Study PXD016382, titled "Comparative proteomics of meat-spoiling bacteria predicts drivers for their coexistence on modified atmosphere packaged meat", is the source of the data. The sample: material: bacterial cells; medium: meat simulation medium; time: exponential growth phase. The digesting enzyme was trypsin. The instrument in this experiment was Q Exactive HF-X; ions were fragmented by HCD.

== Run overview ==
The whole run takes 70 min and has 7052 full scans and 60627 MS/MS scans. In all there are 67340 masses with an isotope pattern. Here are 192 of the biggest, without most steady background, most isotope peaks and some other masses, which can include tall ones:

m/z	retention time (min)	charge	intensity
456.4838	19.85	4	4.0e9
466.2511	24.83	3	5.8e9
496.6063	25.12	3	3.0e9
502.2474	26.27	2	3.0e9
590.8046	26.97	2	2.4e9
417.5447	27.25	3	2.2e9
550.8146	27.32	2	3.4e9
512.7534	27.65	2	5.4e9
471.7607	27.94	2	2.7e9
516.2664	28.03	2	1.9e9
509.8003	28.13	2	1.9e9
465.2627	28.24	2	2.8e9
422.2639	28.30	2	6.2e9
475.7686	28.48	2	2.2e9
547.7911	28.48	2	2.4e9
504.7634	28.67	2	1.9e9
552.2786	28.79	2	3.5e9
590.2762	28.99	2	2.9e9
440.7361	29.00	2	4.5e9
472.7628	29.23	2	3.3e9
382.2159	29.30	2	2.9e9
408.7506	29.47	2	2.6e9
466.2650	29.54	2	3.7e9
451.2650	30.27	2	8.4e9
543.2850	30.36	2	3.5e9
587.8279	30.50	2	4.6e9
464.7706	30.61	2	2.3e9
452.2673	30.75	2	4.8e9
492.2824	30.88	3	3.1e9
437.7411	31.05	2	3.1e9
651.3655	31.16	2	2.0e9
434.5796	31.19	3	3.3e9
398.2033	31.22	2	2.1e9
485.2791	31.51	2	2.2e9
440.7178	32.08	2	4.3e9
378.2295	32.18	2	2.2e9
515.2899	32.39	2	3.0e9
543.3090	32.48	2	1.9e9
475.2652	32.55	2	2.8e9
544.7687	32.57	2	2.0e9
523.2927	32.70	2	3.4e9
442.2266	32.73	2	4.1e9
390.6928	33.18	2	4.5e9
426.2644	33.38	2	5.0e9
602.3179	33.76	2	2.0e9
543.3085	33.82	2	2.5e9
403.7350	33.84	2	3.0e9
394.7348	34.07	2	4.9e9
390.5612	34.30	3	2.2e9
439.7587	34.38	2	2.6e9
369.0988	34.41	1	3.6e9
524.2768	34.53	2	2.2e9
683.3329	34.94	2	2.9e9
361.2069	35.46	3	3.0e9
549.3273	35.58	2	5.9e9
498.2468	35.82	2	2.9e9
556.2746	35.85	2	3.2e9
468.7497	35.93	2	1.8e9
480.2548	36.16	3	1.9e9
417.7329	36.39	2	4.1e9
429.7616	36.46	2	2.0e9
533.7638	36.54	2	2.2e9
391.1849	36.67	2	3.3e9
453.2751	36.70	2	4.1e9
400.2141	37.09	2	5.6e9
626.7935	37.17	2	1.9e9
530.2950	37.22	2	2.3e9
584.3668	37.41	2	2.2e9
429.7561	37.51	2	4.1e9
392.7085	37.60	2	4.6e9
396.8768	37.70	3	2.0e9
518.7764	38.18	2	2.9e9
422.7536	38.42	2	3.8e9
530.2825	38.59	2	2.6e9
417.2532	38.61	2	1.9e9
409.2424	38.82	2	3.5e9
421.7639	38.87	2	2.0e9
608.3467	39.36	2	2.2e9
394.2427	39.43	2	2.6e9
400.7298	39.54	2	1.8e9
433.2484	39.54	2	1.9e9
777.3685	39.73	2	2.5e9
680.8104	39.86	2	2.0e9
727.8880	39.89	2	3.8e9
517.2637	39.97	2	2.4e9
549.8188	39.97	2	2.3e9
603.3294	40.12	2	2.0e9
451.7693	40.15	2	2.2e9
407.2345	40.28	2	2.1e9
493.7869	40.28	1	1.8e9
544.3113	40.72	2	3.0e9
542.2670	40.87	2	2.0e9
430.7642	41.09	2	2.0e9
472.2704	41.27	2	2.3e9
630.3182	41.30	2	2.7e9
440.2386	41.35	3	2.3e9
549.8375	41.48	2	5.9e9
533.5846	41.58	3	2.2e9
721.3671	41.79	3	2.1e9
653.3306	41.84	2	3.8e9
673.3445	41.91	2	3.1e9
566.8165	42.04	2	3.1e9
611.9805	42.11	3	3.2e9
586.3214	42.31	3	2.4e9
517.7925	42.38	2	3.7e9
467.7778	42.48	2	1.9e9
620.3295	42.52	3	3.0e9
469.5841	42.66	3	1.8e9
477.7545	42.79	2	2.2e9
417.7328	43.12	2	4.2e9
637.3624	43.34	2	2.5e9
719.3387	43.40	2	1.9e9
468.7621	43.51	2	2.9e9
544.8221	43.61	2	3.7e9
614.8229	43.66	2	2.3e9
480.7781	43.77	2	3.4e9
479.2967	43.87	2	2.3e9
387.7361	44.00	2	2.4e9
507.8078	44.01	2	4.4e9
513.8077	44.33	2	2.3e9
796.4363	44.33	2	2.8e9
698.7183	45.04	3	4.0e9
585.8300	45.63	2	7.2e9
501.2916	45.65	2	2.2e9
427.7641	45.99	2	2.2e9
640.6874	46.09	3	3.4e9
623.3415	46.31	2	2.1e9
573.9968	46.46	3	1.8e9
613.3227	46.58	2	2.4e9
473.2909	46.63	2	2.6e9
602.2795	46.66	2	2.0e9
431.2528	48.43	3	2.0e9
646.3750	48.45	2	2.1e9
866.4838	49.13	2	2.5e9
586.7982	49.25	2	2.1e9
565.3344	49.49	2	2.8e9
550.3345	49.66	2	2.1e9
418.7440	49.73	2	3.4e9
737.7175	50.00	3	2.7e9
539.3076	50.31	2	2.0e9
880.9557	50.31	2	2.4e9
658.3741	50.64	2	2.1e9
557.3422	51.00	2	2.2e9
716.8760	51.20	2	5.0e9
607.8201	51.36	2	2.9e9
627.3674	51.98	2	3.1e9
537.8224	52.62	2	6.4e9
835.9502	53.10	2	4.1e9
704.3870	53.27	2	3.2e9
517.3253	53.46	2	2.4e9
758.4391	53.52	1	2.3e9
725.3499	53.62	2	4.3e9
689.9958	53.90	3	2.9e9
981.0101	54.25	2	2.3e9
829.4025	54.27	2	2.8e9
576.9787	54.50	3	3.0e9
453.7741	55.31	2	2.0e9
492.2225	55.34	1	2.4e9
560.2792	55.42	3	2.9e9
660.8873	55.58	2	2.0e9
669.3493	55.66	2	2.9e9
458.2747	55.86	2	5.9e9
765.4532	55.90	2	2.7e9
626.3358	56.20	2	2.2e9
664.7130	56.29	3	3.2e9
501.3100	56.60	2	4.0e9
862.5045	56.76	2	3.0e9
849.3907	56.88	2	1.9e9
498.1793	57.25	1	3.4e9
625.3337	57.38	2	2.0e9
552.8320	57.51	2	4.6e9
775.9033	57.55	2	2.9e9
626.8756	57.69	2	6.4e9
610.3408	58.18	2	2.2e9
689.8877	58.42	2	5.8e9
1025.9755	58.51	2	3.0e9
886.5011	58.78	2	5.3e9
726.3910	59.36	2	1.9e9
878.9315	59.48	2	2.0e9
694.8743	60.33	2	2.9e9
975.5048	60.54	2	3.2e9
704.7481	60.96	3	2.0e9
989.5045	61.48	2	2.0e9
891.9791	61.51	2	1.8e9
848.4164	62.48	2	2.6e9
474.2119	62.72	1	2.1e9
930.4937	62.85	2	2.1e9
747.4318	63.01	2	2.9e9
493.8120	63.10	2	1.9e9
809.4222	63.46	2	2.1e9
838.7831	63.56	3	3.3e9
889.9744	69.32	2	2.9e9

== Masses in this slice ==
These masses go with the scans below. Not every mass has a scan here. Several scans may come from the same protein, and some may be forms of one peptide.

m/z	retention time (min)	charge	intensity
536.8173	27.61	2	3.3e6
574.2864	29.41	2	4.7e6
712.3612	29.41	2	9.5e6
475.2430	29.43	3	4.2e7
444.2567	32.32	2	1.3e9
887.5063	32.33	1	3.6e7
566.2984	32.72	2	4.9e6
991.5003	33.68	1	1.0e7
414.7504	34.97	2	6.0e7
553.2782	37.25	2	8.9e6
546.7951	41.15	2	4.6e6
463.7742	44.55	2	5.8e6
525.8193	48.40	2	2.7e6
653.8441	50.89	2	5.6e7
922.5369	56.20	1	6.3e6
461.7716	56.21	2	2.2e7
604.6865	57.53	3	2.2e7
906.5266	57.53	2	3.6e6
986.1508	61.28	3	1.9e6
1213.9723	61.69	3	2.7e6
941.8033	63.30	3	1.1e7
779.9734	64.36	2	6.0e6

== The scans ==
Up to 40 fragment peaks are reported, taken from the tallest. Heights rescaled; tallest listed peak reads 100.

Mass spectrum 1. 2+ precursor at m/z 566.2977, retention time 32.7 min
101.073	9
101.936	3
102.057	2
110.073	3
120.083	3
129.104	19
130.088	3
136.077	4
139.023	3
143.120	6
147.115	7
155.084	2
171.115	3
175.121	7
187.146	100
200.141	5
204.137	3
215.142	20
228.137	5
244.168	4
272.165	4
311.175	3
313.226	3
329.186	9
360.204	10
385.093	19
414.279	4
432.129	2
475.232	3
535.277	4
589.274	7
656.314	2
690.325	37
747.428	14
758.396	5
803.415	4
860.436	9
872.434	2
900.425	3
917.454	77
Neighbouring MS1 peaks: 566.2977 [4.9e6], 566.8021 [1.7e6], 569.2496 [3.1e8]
Peptide: TLGGITNDANR (99%)
Assignments: a2 187.146; y9 917.454; y6 690.325; b2 215.142; y3 360.204; y8 860.436; b4 329.186; y5 589.274; y1 175.121; LG-CO internal 143.120; LGG internal 228.137; y7 803.415; a3 244.168; b3 272.165; b4-H2O 311.175; y4 475.232; y9-NH3 900.425; LG internal 171.115

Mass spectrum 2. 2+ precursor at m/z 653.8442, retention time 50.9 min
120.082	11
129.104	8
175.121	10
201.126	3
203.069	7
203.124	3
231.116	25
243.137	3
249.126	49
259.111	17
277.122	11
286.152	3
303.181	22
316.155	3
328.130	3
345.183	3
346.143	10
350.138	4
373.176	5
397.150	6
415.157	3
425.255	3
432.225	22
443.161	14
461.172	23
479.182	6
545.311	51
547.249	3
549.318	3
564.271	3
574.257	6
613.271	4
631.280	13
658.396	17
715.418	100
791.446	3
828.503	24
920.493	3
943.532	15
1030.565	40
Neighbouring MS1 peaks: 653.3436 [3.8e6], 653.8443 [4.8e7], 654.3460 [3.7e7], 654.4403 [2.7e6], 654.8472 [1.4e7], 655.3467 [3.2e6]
Peptide: EFSDLGIIEQR (99%)
Assignments: y6 715.418; y4 545.311; a2 249.126; y9 1030.565; y7 828.503; b4-H2O 461.172; y2 303.181; y3 432.225; y5 658.396; b2-H2O 259.111; y8 943.532; b6-H2O 631.280; imm F 120.082; b2 277.122; y1 175.121; b3-H2O 346.143; SD internal 203.069; b5-H2O 574.257; b4 479.182; SDLG internal 373.176; FSD internal 350.138; y2-NH3 286.152; IE internal 243.137; SDL internal 316.155

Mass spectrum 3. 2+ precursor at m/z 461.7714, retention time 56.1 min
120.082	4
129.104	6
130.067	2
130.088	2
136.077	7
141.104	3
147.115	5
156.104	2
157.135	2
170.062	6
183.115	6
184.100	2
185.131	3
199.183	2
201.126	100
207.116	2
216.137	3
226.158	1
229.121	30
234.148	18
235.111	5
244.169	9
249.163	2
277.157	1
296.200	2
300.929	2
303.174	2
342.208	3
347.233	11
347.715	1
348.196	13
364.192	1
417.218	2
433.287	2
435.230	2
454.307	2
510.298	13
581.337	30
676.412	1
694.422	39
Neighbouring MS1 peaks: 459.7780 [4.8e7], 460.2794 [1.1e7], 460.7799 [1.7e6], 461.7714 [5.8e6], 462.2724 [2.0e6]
Peptide: DLLAYLSK (99%)
Assignments: a2 201.126; y6 694.422; b2 229.121; y5 581.337; y2 234.148; LAY internal 348.196; y4 510.298; y3 347.233; imm Y 136.077; y1-H2O 129.104; y1 147.115; AY internal 235.111; b3 342.208; y2-H2O 216.137; LA internal 185.131; LA-CO internal 157.135; AYLS internal 435.230; YL-CO internal 249.163; y1-NH3 130.088; AY-CO internal 207.116; YLS internal 364.192; YL internal 277.157; y6-H2O 676.412; y6 2+ 347.715

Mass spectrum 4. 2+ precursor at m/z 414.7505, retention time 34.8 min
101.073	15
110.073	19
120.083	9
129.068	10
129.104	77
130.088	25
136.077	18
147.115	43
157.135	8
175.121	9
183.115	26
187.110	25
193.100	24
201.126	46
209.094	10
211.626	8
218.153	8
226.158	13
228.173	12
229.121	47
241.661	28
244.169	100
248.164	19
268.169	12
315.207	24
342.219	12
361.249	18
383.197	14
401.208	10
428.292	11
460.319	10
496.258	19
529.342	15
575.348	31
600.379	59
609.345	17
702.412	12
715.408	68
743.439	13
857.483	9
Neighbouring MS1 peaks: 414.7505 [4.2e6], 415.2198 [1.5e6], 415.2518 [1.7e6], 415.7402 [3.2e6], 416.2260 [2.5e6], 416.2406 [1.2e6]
Peptide: LDATLAPK (99%)
Assignments: y2 244.169; y1-H2O 129.104; y7 715.408; y6 600.379; b2 229.121; a2 201.126; y1 147.115; y1-NH3 130.088; y3 315.207; y5 529.342; b4-H2O 383.197; y2-H2O 226.158; y4 428.292; b4 401.208

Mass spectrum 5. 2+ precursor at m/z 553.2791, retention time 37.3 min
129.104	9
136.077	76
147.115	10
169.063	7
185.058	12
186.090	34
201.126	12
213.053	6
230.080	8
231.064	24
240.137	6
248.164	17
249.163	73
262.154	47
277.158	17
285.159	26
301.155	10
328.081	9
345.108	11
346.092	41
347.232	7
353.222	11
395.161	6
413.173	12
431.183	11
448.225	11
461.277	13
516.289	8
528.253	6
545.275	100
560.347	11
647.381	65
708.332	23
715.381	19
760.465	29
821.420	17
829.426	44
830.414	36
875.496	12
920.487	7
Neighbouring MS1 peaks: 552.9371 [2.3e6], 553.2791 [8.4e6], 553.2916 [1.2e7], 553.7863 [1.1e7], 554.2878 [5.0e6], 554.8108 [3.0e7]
Peptide: DN[Deamidated]DISVNVTK (98%)
Assignments: y6 647.381; b3 346.092; y7 760.465; b2 231.064; y2 248.164; y4 461.277; y8 875.496; y5 560.347; N[Deamidated]DIS internal 431.183; y1 147.115; SVN internal 301.155; b3-H2O 328.081; y1-H2O 129.104; y3 347.232; b2-H2O 213.053

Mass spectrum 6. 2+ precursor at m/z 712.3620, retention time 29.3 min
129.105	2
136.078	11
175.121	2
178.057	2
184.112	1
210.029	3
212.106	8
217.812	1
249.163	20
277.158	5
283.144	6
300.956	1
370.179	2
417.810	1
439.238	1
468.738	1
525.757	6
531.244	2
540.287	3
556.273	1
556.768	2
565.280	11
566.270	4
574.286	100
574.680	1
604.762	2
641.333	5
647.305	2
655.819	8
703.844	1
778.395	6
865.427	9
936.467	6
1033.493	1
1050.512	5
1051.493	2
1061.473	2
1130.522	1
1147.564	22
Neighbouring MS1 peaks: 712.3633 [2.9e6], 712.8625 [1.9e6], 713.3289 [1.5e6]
Peptide: LYPNASHTTTYR (99%)
Assignments: y10 2+ 574.286; y10 1147.564; a2 249.163; imm Y 136.078; y10-H2O 2+ 565.280; y7 865.427; y11 2+ 655.819; PN internal 212.106; y8 936.467; y9 2+ 525.757; y6 778.395; PNA internal 283.144; y9 1050.512; y5 641.333; b2 277.158; y4 540.287; y1 175.121; PNAS internal 370.179; y11-NH3 2+ 647.305; parent-NH3 2+ 703.844; PN-CO internal 184.112; y8 2+ 468.738; y3 439.238; y9-NH3 1033.493

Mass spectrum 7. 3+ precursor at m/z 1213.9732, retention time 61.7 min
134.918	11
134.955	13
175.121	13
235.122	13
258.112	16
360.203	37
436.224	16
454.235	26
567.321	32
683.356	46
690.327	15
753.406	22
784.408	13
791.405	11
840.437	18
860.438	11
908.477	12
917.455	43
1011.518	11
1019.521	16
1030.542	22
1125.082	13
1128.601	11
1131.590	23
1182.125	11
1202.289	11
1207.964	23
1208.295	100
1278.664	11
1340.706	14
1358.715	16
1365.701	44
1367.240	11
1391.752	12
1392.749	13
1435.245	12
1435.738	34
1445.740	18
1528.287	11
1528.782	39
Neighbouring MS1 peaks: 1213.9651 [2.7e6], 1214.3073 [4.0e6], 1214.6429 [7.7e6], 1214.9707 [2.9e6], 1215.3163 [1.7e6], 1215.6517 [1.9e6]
Relative to scan 1, the neutral mass is about 2508.32 Da heavier. Recurring here: scan 1's y1, y3, y6, y8 and y9.
Peptide: EQLTIWHEQLINIINDVNTPHTLGGITNDANR (99%)
Assignments: parent-NH3 3+ 1208.295; y13 2+ 683.356; y13 1365.701; y9 917.455; y27 2+ iso1 1528.782; y3 360.203; y26 2+ iso1 1435.738; b5-H2O 567.321; b4-H2O 454.235; y11 1131.590; parent-H2O 3+ 1207.964; y10 1030.542; b6-H2O 753.406; y16 2+ 840.437; b2 258.112; y6 690.327; y1 175.121; y21 2+ 1125.082; b11 iso1 1392.749; PH internal 235.122; b7 908.477; y26 2+ 1435.245; b11 1391.752; y27 2+ 1528.287; y8 860.438; y19 2+ 1011.518; b10 1278.664

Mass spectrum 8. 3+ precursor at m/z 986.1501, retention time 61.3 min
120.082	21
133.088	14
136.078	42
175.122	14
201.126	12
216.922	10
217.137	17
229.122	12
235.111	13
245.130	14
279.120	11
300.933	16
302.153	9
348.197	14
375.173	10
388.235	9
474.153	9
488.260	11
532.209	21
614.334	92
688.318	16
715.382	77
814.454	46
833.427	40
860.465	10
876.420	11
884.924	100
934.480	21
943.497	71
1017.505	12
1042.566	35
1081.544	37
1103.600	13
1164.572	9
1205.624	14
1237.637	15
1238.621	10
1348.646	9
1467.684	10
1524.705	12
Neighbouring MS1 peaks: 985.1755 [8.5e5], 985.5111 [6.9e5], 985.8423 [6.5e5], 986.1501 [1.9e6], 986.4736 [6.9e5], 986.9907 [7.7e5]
Peptide: LM[Oxidation]NLEASLEFLNDDEYVEVTPENVR selected as M+1 (95%)
Assignments: y5 614.334; y6 715.382; y8 943.497; y7 814.454; imm Y 136.078; y9 1042.566; imm F 120.082; y10 1205.624; y1 175.122; VE internal 229.122; SL internal 201.126; b9 1017.505; b4 488.260; b3 375.173; y3 388.235; NDDE internal 474.153; b10 1164.572

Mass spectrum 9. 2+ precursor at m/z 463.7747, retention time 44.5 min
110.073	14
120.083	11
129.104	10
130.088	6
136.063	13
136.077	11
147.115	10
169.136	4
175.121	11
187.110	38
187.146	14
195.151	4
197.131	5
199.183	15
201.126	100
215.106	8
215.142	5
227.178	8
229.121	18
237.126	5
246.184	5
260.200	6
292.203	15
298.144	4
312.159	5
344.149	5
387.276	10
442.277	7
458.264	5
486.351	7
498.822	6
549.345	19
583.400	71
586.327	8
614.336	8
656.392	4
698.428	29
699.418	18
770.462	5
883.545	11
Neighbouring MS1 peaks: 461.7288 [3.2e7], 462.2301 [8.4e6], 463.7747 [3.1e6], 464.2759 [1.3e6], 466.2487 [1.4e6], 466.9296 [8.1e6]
Peptide: DIDPVIVR (95%)
Assignments: a2 201.126; y5 583.400; y6 698.428; b2 229.121; y5 2+ 292.203; y1 175.121; y3 387.276; PV internal 197.131; DPV internal 312.159; b3 344.149; PV-CO internal 169.136

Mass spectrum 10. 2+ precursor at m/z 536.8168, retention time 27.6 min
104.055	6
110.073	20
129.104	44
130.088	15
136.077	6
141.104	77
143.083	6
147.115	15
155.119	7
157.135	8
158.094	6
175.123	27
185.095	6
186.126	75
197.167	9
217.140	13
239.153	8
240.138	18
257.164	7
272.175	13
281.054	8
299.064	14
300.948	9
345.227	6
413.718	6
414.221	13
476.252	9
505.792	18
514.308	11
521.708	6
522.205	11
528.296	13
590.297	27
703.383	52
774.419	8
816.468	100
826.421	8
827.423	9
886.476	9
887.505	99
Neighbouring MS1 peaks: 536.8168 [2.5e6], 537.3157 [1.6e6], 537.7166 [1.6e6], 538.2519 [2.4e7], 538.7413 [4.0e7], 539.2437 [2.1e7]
Peptide: [Carbamidomethyl]-KAILNTAER (65%); alternatively K[Carbamidomethyl]AILNTAER (25%)
Assignments (top candidate): y7 816.468; y8 887.505; b1 186.126; y6 703.383; y1 175.123; y5 590.297; b2-NH3 240.138; y4 476.252; b2-H2O 239.153; b2 257.164; y1-NH3 158.094

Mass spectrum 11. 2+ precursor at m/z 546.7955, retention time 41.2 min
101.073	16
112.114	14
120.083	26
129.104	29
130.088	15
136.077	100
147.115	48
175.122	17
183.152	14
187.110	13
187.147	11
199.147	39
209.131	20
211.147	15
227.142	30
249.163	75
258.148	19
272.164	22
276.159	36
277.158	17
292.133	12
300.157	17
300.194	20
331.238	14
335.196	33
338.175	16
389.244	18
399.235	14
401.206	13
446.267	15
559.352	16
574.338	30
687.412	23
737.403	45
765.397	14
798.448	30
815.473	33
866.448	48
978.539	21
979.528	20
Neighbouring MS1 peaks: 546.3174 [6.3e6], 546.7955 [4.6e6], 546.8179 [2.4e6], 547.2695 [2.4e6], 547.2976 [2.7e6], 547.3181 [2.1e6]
Peptide: unassigned

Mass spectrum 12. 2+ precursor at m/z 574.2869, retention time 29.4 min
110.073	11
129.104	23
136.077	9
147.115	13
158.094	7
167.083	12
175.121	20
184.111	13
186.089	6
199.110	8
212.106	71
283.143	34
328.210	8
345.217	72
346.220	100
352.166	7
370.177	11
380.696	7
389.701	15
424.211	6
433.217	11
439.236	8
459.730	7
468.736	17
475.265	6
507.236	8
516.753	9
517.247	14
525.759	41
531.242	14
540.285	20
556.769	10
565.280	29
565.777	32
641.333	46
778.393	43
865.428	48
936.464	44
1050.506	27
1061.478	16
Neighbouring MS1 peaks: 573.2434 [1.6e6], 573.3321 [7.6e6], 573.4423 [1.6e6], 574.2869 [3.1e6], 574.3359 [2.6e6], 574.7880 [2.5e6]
Compared with scan 6, the neutral mass is about 276.15 Da lighter. The two peak together, so the shorter may have broken off the longer in the ion source. Recurring here: that scan's y4, y5, y6, y7, y8, y8 2+, y9 and y9 2+.
Peptide: PNASHTTTYR (99%)
Assignments: b2 212.106; y7 865.428; y5 641.333; y8 936.464; y6 778.393; y9 2+ 525.759; b3 283.143; parent-NH3 2+ 565.777; parent-H2O 2+ 565.280; y9 1050.506; y4 540.285; y1 175.121; y8 2+ 468.736; y6 2+ 389.701; y9-NH3 2+ 517.247; a2 184.111; b4 370.177; imm H 110.073; y7 2+ 433.217; y9-H2O 2+ 516.753; imm Y 136.077; b5 507.236; y3 439.236; y6-H2O 2+ 380.696; y1-NH3 158.094; y8-H2O 2+ 459.730; b4-H2O 352.166; NA internal 186.089; y7-H2O 2+ 424.211

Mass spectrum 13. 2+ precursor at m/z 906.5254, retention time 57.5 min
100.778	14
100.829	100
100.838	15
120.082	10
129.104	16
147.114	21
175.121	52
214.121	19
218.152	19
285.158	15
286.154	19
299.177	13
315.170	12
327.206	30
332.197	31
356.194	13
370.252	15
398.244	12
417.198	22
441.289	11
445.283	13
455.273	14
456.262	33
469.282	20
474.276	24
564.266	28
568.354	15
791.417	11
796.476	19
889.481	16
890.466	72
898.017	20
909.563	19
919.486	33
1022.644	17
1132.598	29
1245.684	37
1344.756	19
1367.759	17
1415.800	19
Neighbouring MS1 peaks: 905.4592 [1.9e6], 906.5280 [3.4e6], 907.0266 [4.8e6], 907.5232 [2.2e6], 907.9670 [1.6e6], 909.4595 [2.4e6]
Peptide: RALDNLIILSEEINAK (99%)
Assignments: b4 456.262; y3 332.197; y1 147.114; parent-NH3 2+ 898.017; b7 796.476; y2 218.152; b8 909.563; b12 1367.759; b9 1022.644; y1-H2O 129.104; y4 445.283; y3-NH3 315.170
Looks chimeric with: LAGGVAVINVGAATETELK (2+), giving b4 299.177; b5 398.244; b6 469.282; b7 568.354; y9 919.486; y11 1132.598; y12 1245.684; y13 1344.756

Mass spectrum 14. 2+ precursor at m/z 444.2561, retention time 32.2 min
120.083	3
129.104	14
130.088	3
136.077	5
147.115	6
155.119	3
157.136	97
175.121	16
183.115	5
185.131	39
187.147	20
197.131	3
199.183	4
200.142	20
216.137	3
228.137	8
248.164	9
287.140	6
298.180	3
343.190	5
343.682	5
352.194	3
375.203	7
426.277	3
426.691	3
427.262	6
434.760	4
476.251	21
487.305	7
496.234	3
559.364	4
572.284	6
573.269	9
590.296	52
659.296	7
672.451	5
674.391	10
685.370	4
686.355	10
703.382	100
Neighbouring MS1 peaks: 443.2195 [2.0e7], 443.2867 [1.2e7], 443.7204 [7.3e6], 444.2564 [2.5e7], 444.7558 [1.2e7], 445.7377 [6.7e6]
Peptide: AILNTAER (99%)
Assignments: y6 703.382; a2 157.136; y5 590.296; b2 185.131; y4 476.251; LN-CO internal 200.142; y1 175.121; y6-NH3 686.355; y5-NH3 573.269; LN internal 228.137; y3 375.203; y2-NH3 287.140; y5-H2O 572.284; y6-NH3 2+ 343.682; y6-H2O 2+ 343.190; y6-H2O 685.370; y6 2+ 352.194

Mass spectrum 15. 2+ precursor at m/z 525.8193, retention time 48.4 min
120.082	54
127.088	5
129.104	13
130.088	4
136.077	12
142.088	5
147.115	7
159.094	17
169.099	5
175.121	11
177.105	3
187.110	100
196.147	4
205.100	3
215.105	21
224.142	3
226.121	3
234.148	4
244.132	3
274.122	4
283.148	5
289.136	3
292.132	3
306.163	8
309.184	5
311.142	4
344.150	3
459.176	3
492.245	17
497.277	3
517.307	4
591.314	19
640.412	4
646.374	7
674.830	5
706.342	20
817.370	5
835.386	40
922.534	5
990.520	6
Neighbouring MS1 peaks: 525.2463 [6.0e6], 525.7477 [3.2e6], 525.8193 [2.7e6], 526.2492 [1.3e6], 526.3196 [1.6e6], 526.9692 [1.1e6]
Peptide: KDLLAYLSK (90%)
Assignments: y1-H2O 129.104; imm Y 136.077; y1 147.115; y8 922.534; y2 234.148; y1-NH3 130.088; parent-NH3 2+ 517.307; b2-H2O 226.121; b2 244.132

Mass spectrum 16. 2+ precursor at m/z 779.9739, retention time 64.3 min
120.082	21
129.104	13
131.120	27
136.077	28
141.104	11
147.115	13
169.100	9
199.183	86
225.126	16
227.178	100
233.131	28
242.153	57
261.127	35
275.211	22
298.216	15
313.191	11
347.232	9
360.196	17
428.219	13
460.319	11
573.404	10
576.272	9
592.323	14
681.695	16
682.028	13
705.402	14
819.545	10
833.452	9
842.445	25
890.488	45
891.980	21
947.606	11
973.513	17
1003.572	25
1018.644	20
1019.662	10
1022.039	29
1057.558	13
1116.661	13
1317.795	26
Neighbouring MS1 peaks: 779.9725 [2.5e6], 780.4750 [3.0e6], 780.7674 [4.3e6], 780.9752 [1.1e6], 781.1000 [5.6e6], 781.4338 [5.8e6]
Peptide: LQADLAQFVILTVK (99%)
Assignments: b2 242.153; y12 1317.795; imm F 120.082; y9 1018.644; b2-NH3 225.126; b4 428.219; y1-H2O 129.104; y1 147.115; y4 460.319; b3 313.191; y8 947.606; y5 573.404; y7 819.545; y3 347.232
Looks chimeric with: LLAPYVTDTSYLLGQLMADKK (3+), giving b2 227.178; y2 275.211; b3 298.216; y5 592.323; y6 705.402; y8 890.488; y9 1003.572; y10 1116.661

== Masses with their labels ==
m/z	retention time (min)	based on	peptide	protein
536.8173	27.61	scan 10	[Carbamidomethyl]-KAILNTAER (site uncertain)	typA
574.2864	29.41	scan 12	PNASHTTTYR	Transcriptional repressor (A0AB35FWE0)
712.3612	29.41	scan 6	LYPNASHTTTYR	Transcriptional repressor (A0AB35FWE0)
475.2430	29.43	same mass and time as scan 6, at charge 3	LYPNASHTTTYR	Transcriptional repressor (A0AB35FWE0)
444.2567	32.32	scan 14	AILNTAER	typA
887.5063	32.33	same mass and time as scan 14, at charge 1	AILNTAER	typA
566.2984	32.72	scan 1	TLGGITNDANR	Uncharacterized protein (A0A9Q3SYM5)
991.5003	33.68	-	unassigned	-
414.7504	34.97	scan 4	LDATLAPK	Transcriptional repressor (A0AB35FWE0)
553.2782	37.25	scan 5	DN[Deamidated]DISVNVTK	typA
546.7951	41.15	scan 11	unassigned	-
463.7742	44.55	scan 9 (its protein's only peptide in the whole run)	DIDPVIVR	Aquaporin family protein (A0AB35FYU6) (rests on one peptide)
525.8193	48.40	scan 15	KDLLAYLSK	Transcriptional repressor (A0AB35FWE0)
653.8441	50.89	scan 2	EFSDLGIIEQR	Transcriptional repressor (A0AB35FWE0)
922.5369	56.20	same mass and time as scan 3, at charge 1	DLLAYLSK	Transcriptional repressor (A0AB35FWE0)
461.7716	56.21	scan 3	DLLAYLSK	Transcriptional repressor (A0AB35FWE0)
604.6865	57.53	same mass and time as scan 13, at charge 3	RALDNLIILSEEINAK	Uncharacterized protein (A0A9Q3SYM5)
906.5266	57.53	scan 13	RALDNLIILSEEINAK	Uncharacterized protein (A0A9Q3SYM5)
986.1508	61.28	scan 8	LM[Oxidation]NLEASLEFLNDDEYVEVTPENVR selected as M+1	typA
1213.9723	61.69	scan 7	EQLTIWHEQLINIINDVNTPHTLGGITNDANR	Uncharacterized protein (A0A9Q3SYM5)
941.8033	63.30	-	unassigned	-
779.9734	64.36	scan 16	LQADLAQFVILTVK	Transcriptional repressor (A0AB35FWE0)

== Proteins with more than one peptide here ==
- Scans 1, 7 and 13: 3 peptides of Uncharacterized protein (C122C_0434, A0A9Q3SYM5). These scans cover residues 5-36 and 45-60 of its 63 residues.
- Scans 2, 3, 4, 6, 12, 15 and 16: 7 peptides of Transcriptional repressor (KII88_00395, A0AB35FWE0). These scans cover residues 33-41, 59-70, 74-84 and 117-138 of its 154 residues.
- Scans 5, 8, 10 and 14: 4 peptides of Large ribosomal subunit assembly factor BipA (typA, A0AB35FWT7). These scans cover residues 534-543, 566-590 and 593-601 of its 613 residues.